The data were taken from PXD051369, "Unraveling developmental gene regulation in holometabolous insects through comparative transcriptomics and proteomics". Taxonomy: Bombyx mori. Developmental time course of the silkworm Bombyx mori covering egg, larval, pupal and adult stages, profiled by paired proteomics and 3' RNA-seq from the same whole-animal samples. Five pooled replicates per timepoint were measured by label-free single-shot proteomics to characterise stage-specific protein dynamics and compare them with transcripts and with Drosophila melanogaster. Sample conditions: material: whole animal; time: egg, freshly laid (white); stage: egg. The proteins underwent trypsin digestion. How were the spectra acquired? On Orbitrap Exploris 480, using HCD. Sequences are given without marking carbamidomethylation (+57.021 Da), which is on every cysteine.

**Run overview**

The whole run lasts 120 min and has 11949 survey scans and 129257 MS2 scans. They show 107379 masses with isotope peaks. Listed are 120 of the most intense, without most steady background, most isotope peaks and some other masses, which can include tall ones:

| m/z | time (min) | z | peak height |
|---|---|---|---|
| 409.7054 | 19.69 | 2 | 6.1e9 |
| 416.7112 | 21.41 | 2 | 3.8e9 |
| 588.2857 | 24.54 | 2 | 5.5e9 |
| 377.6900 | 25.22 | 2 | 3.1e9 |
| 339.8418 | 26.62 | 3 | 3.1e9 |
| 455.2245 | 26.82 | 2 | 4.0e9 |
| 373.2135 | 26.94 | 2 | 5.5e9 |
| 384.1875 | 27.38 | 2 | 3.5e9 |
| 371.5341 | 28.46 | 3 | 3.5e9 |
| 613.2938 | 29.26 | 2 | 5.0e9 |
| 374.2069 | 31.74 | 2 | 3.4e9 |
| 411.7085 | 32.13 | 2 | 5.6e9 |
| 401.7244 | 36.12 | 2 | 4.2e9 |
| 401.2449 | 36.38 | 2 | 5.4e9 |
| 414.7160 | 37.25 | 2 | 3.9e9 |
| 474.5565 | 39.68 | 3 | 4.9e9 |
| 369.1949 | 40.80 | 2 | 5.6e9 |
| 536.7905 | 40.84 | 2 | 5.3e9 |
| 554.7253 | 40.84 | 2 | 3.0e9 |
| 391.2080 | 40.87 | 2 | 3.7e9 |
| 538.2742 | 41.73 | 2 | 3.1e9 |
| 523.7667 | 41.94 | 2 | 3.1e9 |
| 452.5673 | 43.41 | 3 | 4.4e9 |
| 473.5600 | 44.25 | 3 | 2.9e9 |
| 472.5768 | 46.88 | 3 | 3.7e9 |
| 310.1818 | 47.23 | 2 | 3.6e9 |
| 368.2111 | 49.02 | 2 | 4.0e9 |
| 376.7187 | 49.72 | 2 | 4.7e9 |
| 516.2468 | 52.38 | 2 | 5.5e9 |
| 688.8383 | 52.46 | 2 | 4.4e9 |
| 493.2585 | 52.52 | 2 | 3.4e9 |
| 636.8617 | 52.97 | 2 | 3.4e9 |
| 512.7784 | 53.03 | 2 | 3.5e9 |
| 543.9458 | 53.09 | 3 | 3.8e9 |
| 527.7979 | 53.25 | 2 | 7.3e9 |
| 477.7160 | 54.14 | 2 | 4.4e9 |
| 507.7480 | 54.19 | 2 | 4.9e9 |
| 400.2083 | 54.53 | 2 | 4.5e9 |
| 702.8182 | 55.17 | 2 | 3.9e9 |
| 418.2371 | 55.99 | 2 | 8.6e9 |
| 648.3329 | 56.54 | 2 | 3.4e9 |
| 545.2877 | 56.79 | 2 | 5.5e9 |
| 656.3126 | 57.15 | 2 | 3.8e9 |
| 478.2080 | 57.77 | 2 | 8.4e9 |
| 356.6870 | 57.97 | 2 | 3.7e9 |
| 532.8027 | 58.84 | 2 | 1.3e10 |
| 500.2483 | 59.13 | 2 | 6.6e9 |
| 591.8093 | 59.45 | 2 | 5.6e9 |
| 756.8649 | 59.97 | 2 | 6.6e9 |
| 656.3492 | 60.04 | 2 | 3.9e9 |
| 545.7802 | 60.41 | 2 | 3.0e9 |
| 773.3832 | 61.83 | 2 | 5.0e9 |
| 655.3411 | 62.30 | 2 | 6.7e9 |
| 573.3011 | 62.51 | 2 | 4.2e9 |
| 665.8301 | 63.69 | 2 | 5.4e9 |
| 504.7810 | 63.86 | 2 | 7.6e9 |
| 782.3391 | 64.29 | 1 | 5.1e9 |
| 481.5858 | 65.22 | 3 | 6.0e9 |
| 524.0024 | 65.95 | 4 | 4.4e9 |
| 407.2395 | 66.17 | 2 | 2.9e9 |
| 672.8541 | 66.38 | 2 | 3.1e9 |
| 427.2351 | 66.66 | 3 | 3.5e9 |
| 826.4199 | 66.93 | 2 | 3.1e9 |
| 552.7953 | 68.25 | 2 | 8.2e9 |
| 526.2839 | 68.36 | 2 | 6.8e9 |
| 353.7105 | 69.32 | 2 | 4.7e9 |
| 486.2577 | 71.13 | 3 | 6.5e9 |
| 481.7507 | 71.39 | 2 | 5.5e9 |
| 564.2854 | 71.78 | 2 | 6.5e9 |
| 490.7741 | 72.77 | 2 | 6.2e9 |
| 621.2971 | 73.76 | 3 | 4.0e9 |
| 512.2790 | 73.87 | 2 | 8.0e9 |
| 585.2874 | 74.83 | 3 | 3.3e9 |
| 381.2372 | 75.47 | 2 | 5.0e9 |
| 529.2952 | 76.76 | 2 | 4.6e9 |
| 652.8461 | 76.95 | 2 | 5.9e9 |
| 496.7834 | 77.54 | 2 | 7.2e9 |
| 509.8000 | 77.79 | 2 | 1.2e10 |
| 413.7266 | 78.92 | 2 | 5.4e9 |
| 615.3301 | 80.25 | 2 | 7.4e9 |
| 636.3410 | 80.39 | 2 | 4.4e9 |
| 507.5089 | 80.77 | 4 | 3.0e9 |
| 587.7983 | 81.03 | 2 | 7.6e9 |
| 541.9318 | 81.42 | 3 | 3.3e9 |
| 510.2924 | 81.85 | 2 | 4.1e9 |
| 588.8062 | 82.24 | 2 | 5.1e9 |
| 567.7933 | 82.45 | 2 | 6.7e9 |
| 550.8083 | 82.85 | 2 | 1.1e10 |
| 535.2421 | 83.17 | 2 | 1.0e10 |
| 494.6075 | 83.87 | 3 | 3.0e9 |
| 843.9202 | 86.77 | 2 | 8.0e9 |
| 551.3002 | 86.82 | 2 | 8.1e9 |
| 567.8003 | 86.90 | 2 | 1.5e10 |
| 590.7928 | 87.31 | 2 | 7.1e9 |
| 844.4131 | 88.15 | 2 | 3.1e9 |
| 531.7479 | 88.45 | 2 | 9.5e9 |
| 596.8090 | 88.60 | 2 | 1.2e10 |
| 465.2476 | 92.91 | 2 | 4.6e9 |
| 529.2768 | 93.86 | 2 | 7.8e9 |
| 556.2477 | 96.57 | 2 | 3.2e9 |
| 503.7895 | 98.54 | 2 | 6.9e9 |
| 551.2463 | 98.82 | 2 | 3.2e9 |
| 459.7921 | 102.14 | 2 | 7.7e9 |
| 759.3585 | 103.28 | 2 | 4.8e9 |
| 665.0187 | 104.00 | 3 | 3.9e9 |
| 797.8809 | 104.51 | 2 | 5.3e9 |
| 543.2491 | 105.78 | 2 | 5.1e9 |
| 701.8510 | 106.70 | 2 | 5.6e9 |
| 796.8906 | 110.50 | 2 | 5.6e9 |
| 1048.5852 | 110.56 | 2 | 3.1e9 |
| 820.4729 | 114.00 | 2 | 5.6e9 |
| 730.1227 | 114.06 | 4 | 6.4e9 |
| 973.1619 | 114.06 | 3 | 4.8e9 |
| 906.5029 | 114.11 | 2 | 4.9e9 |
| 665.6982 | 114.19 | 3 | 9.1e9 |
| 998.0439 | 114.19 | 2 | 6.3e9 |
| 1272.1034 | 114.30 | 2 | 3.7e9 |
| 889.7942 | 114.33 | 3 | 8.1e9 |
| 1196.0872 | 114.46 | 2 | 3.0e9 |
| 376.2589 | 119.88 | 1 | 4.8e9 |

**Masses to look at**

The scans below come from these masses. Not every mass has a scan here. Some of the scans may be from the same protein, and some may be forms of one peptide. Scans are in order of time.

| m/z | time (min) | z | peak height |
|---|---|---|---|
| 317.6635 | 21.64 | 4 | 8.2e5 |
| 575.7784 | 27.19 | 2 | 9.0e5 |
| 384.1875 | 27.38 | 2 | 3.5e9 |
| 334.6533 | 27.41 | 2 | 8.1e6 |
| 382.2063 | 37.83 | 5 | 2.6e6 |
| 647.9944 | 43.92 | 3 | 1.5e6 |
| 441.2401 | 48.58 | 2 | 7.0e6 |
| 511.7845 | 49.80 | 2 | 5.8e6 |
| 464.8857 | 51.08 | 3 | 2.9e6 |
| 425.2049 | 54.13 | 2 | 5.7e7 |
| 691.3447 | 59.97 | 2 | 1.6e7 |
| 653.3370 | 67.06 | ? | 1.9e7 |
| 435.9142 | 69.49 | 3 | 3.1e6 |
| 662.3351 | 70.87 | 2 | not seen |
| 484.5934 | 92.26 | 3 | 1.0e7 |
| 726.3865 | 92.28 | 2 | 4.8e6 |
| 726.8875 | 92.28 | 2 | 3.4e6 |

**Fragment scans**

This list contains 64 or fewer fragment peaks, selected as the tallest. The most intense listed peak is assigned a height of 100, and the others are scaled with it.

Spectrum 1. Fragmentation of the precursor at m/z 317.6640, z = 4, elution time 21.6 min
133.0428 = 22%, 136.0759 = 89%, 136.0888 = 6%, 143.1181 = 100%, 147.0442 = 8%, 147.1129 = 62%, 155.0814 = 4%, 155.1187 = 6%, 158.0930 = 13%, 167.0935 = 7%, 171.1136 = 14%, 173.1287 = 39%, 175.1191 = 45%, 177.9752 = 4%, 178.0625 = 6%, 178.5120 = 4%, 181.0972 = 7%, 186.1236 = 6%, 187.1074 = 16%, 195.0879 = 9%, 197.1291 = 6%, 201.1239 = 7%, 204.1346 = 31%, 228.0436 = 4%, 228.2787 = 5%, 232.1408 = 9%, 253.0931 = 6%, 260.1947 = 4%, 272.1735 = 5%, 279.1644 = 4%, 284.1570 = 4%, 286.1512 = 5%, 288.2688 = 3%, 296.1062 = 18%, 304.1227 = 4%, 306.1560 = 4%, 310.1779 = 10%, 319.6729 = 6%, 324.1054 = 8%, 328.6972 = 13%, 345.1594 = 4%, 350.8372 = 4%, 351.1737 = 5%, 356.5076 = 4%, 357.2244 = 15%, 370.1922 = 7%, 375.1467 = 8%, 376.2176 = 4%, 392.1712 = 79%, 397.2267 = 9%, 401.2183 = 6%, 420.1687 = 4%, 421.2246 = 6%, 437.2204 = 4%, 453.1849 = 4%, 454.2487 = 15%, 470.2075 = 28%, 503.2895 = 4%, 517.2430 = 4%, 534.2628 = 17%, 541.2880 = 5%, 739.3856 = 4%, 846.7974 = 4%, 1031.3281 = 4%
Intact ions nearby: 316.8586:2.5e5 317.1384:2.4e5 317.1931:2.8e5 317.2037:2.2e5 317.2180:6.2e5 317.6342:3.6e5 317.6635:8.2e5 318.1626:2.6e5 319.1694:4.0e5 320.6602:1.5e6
Top hit: SICNHVRPER 0.99
What each peak is: immonium C(cam) 133.0428, y1-NH3 158.0930, a2 173.1287, y1 175.1191, b2 201.1239, y4 2+ 279.1644, y2-H2O 286.1512, y5 2+ 328.6972, y8 3+ 356.5076, y6 2+ 397.2267, y3 401.2183, y7 2+ 454.2487, y8 2+ 534.2628

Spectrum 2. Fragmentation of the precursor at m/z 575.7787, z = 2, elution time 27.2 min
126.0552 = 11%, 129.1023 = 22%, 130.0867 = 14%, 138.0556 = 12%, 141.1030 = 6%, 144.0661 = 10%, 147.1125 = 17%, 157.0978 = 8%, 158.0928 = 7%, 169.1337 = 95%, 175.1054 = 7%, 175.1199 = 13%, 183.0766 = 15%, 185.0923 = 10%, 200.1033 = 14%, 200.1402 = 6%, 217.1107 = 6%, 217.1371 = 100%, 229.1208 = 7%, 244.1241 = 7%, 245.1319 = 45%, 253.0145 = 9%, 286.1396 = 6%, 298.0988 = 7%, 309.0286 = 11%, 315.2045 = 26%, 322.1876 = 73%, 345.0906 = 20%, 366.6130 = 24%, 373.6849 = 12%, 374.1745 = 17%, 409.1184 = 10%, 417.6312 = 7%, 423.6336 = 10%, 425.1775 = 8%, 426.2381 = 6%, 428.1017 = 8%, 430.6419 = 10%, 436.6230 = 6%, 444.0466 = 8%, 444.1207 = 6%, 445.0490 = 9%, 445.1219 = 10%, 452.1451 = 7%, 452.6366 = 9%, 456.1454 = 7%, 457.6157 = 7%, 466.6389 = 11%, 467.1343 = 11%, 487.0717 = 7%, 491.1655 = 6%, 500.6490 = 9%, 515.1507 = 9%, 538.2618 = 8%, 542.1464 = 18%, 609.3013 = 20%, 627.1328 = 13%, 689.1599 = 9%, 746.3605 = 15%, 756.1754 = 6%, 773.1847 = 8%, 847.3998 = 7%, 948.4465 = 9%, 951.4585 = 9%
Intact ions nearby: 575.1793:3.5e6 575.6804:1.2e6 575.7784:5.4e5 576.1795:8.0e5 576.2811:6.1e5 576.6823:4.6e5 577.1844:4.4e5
Top hit: TTTTHATDFR 0.99
What each peak is: y1-NH3 158.0928, a2 175.1054, y1 175.1199, b2-H2O 185.0923, b3-H2O 286.1396, y2 322.1876, y6 2+ 373.6849, y4 538.2618, y5 609.3013, y6 746.3605, y7 847.3998, y8 948.4465

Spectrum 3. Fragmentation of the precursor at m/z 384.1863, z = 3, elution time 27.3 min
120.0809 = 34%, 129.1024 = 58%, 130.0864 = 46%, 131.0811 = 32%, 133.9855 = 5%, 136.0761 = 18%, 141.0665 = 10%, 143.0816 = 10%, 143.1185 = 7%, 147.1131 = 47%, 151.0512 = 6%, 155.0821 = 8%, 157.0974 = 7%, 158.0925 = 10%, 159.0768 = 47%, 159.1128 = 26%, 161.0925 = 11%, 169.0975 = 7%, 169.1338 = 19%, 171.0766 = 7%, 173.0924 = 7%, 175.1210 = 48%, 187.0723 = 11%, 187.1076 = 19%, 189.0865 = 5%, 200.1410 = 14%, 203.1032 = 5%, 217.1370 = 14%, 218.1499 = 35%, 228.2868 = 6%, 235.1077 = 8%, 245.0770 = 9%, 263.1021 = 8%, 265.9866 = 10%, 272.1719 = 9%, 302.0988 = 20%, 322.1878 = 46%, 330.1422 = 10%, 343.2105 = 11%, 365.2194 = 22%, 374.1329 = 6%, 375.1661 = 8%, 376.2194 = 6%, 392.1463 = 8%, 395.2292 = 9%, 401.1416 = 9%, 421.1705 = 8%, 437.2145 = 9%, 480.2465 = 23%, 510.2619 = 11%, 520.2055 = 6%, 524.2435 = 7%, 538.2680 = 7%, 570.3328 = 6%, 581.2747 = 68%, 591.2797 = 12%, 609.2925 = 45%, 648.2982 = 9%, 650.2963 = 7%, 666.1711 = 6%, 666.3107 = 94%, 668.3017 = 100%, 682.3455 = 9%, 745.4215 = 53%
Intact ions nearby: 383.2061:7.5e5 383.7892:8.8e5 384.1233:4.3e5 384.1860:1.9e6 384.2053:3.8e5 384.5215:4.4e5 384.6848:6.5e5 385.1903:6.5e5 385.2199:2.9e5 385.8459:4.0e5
Same neutral mass as scan 2, at another charge and at about the same time. The peaks in common include that scan's y1, y2, y4 and y5.
Top hit: TTTTHATDFR 0.99
What each peak is: immonium F 120.0809, y1-NH3 158.0925, y1 175.1210, b2 203.1032, y2 322.1878, y3 437.2145, b5-H2O 524.2435, y4 538.2680, y5-H2O 591.2797, y5 609.2925

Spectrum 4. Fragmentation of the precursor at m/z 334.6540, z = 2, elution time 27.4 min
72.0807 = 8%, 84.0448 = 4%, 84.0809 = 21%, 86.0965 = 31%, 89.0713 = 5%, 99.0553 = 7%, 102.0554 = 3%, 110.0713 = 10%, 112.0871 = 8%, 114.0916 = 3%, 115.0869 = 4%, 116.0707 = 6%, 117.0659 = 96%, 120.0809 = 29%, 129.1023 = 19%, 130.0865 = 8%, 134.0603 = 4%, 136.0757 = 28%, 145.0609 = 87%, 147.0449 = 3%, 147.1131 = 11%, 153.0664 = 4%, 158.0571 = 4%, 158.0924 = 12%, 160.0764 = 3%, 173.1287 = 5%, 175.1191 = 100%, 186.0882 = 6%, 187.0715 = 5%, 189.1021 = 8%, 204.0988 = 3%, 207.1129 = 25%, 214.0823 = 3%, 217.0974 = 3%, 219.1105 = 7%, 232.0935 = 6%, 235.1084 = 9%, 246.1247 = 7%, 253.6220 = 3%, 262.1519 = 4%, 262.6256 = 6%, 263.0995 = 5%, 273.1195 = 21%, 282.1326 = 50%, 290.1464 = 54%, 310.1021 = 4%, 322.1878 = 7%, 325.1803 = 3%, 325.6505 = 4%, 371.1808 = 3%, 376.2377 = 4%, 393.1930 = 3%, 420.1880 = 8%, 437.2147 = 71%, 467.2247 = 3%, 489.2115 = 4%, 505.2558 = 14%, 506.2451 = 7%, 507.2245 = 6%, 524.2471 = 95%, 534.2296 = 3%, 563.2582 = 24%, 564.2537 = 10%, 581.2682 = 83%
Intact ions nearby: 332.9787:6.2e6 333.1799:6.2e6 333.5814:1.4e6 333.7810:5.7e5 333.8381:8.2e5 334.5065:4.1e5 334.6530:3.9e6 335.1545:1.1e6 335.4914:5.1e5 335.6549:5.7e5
Top hit: none found

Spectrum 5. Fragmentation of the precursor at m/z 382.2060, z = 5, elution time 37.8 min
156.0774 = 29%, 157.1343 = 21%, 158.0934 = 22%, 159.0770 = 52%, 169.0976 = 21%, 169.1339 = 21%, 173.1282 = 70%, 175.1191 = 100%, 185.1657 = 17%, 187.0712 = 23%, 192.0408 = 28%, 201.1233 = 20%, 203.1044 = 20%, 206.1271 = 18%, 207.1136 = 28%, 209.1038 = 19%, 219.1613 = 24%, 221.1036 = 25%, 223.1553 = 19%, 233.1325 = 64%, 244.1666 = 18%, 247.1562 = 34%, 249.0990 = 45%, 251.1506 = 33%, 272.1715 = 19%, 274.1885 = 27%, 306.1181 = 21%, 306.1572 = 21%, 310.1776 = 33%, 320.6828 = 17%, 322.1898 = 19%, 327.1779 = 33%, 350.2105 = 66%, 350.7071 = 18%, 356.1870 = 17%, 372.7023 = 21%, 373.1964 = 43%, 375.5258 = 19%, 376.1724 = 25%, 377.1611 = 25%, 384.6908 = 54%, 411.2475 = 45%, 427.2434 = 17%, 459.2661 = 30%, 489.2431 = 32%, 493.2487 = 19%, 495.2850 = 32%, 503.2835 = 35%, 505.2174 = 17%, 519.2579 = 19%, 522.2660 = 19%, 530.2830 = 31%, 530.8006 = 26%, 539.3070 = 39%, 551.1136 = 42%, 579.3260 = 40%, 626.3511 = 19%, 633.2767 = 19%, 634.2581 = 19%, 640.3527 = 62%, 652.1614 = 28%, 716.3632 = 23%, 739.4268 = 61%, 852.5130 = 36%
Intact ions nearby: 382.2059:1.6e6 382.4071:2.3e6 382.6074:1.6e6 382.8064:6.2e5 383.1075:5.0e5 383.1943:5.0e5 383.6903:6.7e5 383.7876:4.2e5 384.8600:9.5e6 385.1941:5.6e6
Top hit: VQHGAAGEPAHLVTQHVR 0.99
What each peak is: y1-NH3 158.0934, y1 175.1191, y3 2+ 206.1271, y2 274.1885, int(PAH) 306.1572, y5 2+ 320.6828, int(AHL) 322.1898, y3 411.2475, b5 493.2487, y8 2+ 495.2850, b11-H2O 2+ 519.2579, y9 2+ 530.8006, y4 539.3070, y10 2+ 579.3260, y5 640.3527, y6 739.4268, y7 852.5130

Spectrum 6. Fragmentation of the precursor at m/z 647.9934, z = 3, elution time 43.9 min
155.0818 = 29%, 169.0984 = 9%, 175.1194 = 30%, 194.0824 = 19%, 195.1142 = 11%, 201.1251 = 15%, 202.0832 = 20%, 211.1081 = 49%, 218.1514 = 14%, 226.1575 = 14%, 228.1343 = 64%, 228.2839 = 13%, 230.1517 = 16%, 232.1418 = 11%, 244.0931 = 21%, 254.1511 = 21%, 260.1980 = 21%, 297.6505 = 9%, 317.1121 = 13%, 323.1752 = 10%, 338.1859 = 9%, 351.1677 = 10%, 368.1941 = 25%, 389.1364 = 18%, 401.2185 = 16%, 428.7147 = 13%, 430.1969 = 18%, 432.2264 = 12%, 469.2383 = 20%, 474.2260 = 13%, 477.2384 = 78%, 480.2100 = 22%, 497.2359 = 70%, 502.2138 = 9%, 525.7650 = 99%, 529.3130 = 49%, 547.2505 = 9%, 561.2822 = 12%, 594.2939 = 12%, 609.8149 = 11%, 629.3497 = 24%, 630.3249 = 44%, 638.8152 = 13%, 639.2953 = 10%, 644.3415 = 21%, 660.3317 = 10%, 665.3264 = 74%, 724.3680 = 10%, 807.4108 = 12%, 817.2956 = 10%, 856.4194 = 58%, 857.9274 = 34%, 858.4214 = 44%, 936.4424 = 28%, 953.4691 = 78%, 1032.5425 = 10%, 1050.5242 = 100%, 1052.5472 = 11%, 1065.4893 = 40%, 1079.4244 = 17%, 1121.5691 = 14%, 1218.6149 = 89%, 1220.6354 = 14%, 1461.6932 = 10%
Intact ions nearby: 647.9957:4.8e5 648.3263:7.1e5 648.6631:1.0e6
Top hit: VQPGVNEPAPPPDDKPER 0.99
What each peak is: int(PG) 155.0818, int(PA) 169.0984, y1 175.1194, int(PP) 195.1142, b2-NH3 211.1081, int(KP) 226.1575, b2 228.1343, int(NE) 244.0931, int(PGV) 254.1511, int(PGVN) 368.1941, y3 401.2185, y7 2+ 428.7147, y8 2+ 477.2384, int(PGVNE) 497.2359, y9 2+ 525.7650, y4 529.3130, y10 2+ 561.2822, int(PGVNEP) 594.2939, y11 2+ 609.8149, y5 644.3415, y12-H2O 2+ 665.3264, b7 724.3680, y7 856.4194, y16 2+ 857.9274, y16 2+ iso1 858.4214, y8-NH3 936.4424, y8 953.4691, y9 1050.5242, y10 1121.5691, y11 1218.6149, y13 1461.6932

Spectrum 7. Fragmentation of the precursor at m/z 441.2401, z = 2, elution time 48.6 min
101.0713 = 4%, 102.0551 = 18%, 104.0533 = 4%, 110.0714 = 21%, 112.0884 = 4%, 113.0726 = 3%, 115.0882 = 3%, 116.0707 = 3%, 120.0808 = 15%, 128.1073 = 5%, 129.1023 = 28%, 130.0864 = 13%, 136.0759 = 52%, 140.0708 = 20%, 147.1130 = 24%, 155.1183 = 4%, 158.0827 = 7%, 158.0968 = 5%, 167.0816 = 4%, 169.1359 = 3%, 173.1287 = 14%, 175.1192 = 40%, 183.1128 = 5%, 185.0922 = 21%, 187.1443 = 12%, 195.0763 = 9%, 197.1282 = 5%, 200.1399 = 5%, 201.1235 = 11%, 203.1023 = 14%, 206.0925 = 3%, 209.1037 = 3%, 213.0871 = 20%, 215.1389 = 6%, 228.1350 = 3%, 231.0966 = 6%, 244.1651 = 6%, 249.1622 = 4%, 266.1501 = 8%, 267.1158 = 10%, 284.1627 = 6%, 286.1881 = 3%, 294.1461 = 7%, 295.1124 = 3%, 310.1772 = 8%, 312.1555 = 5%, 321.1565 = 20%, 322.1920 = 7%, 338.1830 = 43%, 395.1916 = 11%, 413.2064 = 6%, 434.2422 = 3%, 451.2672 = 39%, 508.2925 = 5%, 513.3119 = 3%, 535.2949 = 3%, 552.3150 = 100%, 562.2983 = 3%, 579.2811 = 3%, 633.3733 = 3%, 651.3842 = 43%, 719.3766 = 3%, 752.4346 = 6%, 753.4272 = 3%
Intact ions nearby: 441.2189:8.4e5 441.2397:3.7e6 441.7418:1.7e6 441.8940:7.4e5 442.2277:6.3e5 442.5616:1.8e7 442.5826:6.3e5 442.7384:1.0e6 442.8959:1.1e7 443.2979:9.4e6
Top hit: ETVTIYR 0.95
What each peak is: a1 102.0551, immonium R-NH3 112.0884, immonium Y 136.0759, int(TV-CO) 173.1287, y1 175.1192, int(TV-H2O) 183.1128, int(TI-CO) 187.1443, int(TI-H2O) 197.1282, int(TV) 201.1235, a2 203.1023, b2-H2O 213.0871, int(TI) 215.1389, b2 231.0966, b3-H2O 312.1555, y2-NH3 321.1565, y2 338.1830, b4-H2O 413.2064, y3-NH3 434.2422, y3 451.2672, y4 552.3150, y5-H2O 633.3733, y5 651.3842, y6 752.4346

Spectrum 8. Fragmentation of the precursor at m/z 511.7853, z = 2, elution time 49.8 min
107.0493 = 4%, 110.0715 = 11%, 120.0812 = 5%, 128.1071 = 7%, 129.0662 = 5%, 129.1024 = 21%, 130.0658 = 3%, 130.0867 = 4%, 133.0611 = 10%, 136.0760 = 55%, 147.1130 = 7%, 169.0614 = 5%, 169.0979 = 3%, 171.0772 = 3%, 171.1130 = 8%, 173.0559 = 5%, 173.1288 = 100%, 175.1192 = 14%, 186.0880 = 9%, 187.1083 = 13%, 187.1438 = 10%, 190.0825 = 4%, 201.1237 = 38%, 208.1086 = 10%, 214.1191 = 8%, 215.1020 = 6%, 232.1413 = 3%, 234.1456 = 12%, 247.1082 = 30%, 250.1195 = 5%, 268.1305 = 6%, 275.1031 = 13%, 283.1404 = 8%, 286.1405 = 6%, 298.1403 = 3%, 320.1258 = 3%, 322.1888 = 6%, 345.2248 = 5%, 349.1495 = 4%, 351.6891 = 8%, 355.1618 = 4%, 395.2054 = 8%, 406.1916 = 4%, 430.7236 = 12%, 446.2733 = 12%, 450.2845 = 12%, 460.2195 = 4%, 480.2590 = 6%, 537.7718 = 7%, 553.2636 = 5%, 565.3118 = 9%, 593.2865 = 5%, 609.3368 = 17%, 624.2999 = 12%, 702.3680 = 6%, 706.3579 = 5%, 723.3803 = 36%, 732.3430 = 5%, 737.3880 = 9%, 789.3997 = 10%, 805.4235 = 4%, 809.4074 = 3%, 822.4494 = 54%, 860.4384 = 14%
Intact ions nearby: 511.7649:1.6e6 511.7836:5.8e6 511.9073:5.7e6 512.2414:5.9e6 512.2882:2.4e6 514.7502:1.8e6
Top hit: TVVNYTVAR 0.99
What each peak is: immonium Y 136.0760, int(VA) 171.1130, a2 173.1288, y1 175.1192, b2 201.1237, int(VN) 214.1191, y3 345.2248, y4 446.2733, y5 609.3368, y6-NH3 706.3579, y6 723.3803, y7-NH3 805.4235, y7 822.4494

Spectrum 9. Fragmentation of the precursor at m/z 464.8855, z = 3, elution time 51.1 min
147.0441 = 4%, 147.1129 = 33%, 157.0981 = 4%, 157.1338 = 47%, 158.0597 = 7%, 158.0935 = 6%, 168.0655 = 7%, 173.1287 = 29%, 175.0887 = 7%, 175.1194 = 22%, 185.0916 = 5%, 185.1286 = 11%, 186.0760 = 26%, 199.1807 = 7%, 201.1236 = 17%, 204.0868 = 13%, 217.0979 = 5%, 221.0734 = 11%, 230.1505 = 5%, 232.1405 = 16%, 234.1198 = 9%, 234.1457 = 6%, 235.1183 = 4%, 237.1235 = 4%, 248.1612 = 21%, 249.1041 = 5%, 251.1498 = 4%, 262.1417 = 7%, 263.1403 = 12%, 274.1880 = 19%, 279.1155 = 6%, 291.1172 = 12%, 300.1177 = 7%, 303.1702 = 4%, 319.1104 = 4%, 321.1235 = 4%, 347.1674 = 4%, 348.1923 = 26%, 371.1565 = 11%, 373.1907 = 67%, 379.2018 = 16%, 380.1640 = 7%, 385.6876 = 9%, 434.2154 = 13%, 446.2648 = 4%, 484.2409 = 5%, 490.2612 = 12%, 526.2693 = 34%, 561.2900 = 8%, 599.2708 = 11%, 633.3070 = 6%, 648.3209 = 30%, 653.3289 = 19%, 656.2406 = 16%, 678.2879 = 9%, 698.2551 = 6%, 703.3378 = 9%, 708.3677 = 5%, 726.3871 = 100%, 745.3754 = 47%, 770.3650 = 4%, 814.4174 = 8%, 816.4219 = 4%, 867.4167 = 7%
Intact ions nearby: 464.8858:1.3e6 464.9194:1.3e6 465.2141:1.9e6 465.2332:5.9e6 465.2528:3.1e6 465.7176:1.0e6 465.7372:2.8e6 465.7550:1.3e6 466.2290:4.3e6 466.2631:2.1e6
Top hit: NFYTPHEDIEK 0.55
What each peak is: y1 147.1129, a2 234.1198, y6 2+ 385.6876, y7 2+ 434.2154, y5 633.3070, y6 770.3650, y7 867.4167

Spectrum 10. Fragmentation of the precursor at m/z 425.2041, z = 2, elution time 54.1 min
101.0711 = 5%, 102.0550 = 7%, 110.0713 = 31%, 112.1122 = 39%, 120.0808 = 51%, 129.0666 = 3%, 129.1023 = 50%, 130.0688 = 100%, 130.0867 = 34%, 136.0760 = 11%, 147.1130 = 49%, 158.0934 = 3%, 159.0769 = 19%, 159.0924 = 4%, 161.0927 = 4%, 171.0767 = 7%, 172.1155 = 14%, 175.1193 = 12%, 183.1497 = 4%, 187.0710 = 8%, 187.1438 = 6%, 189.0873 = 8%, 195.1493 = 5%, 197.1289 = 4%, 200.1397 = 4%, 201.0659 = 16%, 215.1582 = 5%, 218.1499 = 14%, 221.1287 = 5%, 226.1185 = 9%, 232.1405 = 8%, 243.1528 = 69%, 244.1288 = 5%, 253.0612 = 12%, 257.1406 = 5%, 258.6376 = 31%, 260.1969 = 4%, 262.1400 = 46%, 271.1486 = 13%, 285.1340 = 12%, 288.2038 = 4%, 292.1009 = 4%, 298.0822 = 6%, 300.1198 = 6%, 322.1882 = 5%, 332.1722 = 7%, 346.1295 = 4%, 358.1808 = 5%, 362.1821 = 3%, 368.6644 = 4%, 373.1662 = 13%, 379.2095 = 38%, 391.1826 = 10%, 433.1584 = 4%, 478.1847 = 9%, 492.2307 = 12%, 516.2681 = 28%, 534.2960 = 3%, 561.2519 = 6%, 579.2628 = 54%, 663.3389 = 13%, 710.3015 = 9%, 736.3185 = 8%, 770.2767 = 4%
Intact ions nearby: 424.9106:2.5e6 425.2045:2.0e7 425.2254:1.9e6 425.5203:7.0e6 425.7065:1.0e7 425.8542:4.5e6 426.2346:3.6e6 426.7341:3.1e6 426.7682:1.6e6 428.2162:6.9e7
Top hit: DAFHFGR 0.75
What each peak is: immonium H 110.0713, immonium F 120.0808, y1-NH3 158.0934, a2 159.0769, y1 175.1193, b2 187.0710, y2 232.1405, y4 2+ 258.6376, y5 2+ 332.1722, y3-NH3 362.1821, y3 379.2095, y4 516.2681, y5 663.3389

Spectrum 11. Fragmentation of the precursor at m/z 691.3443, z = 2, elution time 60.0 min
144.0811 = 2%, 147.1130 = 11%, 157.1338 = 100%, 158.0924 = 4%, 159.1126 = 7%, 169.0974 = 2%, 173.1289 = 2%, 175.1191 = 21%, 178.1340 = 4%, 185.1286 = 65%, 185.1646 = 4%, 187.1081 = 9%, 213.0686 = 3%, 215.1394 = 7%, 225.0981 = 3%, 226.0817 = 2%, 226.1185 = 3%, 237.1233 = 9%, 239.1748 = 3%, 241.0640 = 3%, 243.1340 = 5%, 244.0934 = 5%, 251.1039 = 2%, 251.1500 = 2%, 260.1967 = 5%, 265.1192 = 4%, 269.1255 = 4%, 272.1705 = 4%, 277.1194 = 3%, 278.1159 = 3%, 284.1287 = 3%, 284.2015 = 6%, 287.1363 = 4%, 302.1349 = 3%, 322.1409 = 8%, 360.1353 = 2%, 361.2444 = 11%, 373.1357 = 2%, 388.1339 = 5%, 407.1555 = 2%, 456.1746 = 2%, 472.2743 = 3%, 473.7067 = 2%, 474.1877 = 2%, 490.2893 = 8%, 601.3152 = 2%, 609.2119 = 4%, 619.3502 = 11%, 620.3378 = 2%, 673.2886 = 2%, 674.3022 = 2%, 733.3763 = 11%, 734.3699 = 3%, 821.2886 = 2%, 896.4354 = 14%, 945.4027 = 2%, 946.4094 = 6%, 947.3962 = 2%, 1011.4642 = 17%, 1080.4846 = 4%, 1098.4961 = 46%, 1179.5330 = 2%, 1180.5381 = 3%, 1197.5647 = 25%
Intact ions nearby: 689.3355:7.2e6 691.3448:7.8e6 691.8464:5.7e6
Top hit: AIVSDYNEETLK 0.99
What each peak is: y1 147.1130, a2 157.1338, int(VS-CO) 159.1126, int(VS-H2O) 169.0974, b2 185.1286, int(VS) 187.1081, int(TL) 215.1394, int(NE-H2O) 226.0817, int(NE) 244.0934, y2 260.1967, int(YN) 278.1159, int(VSD) 302.1349, y3 361.2444, int(NEE) 373.1357, int(YNE) 407.1555, y4-H2O 472.2743, y4 490.2893, y5-H2O 601.3152, y6 733.3763, y7 896.4354, y8 1011.4642, y9-H2O 1080.4846, y9 1098.4961, y10-NH3 1180.5381, y10 1197.5647

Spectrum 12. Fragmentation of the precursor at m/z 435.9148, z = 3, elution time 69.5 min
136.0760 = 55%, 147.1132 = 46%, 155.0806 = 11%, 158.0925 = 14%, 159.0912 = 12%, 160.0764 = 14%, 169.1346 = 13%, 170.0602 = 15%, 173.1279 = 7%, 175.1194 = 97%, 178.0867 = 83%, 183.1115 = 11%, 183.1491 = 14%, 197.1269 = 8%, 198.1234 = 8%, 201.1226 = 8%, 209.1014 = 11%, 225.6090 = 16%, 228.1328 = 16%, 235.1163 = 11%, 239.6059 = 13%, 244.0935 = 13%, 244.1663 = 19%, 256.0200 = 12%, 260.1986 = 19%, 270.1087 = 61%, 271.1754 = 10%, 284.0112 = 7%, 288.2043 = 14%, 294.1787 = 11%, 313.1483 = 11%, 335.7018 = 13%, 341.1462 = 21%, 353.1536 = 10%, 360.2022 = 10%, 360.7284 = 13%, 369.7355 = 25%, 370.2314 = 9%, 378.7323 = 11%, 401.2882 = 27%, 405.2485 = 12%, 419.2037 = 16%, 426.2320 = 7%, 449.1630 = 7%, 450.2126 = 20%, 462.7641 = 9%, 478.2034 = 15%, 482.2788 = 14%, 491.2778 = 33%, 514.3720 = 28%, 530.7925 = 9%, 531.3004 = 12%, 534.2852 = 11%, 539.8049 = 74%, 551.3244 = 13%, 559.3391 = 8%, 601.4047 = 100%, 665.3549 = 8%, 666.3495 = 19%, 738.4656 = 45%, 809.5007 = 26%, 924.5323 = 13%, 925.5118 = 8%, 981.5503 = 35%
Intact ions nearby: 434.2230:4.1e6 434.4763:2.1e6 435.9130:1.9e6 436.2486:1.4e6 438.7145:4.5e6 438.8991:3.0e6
Top hit: AGVPGDAHSLLLR 0.99
What each peak is: int(PG) 155.0806, y1-NH3 158.0925, int(VP-CO) 169.1346, int(SL-CO) 173.1279, y1 175.1194, int(SL-H2O) 183.1115, int(VP) 197.1269, int(SL) 201.1226, b3 228.1328, int(GDA) 244.0935, int(PGD) 270.1087, y2-NH3 271.1754, y2 288.2043, int(PGDA) 341.1462, y6-H2O 2+ 360.7284, y6 2+ 369.7355, y3 401.2882, y8 2+ 462.7641, int(PGDAH) 478.2034, y9 2+ 491.2778, y4 514.3720, y10 2+ 539.8049, y5 601.4047, y6 738.4656, y7 809.5007, y8 924.5323, y9 981.5503

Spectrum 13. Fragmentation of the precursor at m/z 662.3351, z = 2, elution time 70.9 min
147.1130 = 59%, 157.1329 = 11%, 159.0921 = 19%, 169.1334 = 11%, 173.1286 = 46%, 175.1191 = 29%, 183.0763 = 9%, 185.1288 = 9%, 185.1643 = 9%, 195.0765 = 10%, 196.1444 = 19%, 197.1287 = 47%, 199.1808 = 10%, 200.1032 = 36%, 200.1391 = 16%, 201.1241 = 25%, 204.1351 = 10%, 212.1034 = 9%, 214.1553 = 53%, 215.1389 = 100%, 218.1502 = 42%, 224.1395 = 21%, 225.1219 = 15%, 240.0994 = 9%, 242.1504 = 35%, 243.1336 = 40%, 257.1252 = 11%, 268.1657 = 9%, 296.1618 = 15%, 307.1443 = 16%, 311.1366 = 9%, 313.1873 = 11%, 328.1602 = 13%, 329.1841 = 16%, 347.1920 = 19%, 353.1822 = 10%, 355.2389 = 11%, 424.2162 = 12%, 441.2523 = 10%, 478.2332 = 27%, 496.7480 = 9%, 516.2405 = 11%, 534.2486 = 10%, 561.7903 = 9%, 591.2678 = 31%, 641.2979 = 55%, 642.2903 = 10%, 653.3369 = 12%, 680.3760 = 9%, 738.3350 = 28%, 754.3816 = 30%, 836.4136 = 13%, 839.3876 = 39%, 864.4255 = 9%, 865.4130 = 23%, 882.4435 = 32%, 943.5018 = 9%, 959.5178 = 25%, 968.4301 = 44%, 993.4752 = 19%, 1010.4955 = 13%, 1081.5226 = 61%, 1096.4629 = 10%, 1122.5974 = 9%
Top hit: ELAQQIYMEAK 0.99
What each peak is: y1 147.1130, int(LA-CO) 157.1329, int(LA) 185.1288, int(AQ) 200.1032, y2-H2O 200.1391, y2-NH3 201.1241, int(QI-CO) 214.1553, a2 215.1389, y2 218.1502, b2-H2O 225.1219, int(QI) 242.1504, b2 243.1336, int(QQ) 257.1252, b3-H2O 296.1618, int(LAQ) 313.1873, int(AQQ) 328.1602, y3-H2O 329.1841, y3 347.1920, b4-H2O 424.2162, y4 478.2332, y8-H2O 2+ 496.7480, y5 641.2979, parent-H2O 2+ 653.3369, y6 754.3816, y7-H2O 864.4255, y7-NH3 865.4130, y7 882.4435, y8-NH3 993.4752, y8 1010.4955, y9 1081.5226

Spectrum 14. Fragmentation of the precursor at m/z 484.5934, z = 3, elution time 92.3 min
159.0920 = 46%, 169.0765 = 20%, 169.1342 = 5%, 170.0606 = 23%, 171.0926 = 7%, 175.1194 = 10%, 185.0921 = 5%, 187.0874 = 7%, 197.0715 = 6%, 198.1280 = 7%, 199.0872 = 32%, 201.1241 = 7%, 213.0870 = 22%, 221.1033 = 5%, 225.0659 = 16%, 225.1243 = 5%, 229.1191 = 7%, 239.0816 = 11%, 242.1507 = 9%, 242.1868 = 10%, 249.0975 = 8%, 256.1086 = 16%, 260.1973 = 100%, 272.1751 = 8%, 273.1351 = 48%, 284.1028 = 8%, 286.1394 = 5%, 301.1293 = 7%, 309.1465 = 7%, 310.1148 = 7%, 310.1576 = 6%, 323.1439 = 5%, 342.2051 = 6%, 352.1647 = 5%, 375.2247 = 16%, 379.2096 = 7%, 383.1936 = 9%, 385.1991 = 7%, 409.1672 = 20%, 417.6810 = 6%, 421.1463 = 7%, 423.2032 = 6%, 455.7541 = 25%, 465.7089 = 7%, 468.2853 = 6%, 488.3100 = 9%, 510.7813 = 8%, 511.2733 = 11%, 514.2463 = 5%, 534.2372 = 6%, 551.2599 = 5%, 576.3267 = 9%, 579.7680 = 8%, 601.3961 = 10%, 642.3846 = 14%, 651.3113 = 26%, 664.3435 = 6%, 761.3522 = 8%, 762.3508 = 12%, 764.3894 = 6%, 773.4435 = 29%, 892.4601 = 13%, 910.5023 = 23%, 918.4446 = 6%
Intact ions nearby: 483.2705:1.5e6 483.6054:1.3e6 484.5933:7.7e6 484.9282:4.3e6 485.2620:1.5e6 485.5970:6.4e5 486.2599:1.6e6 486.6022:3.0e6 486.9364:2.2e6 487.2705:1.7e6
Top hit: NWLQHGDLLDLK 0.99
What each peak is: immonium W 159.0920, int(DL-CO) 201.1241, int(DL) 229.1191, int(LQ) 242.1507, y2-H2O 242.1868, y2 260.1973, a2 273.1351, b2-NH3 284.1028, int(GDL) 286.1394, b2 301.1293, int(HGD) 310.1148, int(DLL) 342.2051, y3 375.2247, int(LQH) 379.2096, b7-NH3 2+ 417.6810, int(HGDL) 423.2032, y8 2+ 455.7541, y4 488.3100, y9-H2O 2+ 510.7813, y9-NH3 2+ 511.2733, y10 2+ 576.3267, y5 601.3961, y7 773.4435, y8 910.5023

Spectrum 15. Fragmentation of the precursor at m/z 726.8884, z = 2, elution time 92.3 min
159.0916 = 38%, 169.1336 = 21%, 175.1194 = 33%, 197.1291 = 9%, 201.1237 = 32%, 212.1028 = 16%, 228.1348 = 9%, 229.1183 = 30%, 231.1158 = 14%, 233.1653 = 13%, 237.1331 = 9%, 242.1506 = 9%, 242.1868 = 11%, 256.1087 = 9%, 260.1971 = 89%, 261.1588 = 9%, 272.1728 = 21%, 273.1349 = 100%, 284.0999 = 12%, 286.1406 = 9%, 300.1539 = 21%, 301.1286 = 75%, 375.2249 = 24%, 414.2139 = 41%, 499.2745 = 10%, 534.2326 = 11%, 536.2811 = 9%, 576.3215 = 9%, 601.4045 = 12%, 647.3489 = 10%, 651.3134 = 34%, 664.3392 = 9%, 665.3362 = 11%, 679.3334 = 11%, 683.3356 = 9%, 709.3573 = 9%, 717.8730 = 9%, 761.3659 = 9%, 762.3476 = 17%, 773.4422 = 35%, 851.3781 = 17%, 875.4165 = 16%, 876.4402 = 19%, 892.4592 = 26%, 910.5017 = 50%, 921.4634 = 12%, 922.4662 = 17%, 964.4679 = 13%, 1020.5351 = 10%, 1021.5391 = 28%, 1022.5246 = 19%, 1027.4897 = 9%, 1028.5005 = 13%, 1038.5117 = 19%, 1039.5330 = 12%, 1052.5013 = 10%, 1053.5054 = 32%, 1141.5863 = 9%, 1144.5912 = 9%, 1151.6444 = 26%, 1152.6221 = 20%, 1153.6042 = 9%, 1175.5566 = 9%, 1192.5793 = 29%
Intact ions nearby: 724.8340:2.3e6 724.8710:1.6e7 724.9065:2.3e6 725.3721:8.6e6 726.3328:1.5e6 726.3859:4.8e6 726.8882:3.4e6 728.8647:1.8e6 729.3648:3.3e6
Top hit: NWLQHGDLLDLK with an M+1 precursor 0.99
What each peak is: immonium W 159.0916, int(DL-CO) 201.1237, int(DL) 229.1183, int(LQ) 242.1506, y2-H2O 242.1868, y2 260.1971, a2 273.1349, b2-NH3 284.0999, int(GDL) 286.1406, b2 301.1286, y3 375.2249, b3 414.2139, y10 2+ 576.3215, b5 679.3334, parent-NH3 2+ 717.8730, y7 773.4422, b7 851.3781, y8 910.5017, b8 964.4679, y9-NH3 1021.5391, y10 1151.6444, b10-NH3 1175.5566, b10 1192.5793

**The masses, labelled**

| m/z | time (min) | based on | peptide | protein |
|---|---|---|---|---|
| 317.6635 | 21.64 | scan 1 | SICNHVRPER | RNA helicase (A0A8R1WFB8) |
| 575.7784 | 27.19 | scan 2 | TTTTHATDFR | Uncharacterized protein (A0A8R1WLM5) |
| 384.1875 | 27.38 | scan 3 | TTTTHATDFR | Uncharacterized protein (A0A8R1WLM5) |
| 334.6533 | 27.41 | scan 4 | unknown | - |
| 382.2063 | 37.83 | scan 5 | VQHGAAGEPAHLVTQHVR | RNA helicase (A0A8R1WFB8) |
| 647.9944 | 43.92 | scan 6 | VQPGVNEPAPPPDDKPER | RNA helicase (A0A8R1WFB8) |
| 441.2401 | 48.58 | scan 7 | ETVTIYR | Uncharacterized protein (A0A8R1WLM5) |
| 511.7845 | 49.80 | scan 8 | TVVNYTVAR | RNA helicase (A0A8R1WFB8) |
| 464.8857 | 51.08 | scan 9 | NFYTPHEDIEK (uncertain) | RNA helicase (A0A8R1WFB8), if the peptide is right |
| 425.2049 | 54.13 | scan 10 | DAFHFGR (uncertain) | Uncharacterized protein (A0A8R1WLM5), if the peptide is right |
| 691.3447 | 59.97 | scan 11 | AIVSDYNEETLK | Uncharacterized protein (A0A8R1WLM5) |
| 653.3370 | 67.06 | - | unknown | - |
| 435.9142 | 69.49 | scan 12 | AGVPGDAHSLLLR | RNA helicase (A0A8R1WFB8) |
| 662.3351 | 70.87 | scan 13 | ELAQQIYMEAK | RNA helicase (A0A8R1WFB8) |
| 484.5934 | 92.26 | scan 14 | NWLQHGDLLDLK | Uncharacterized protein (A0A8R1WLM5) |
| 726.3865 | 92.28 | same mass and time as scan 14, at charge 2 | NWLQHGDLLDLK | Uncharacterized protein (A0A8R1WLM5) |
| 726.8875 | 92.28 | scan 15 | NWLQHGDLLDLK with an M+1 precursor | Uncharacterized protein (A0A8R1WLM5) |

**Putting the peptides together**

- Scans 1, 5, 6, 8, 12 and 13: 6 peptides of RNA helicase (A0A8R1WFB8). These scans cover residues 342-352, 429-438, 465-482, 575-583, 598-610 and 718-735 of its 746 residues. Scan 9 may belong here too.
- Scans 2, 3, 7, 11, 14 and 15: 4 peptides of Uncharacterized protein (A0A8R1WLM5). These scans cover residues 41-52, 332-343, 374-383 and 411-417 of its 506 residues. Scan 10 may belong here too.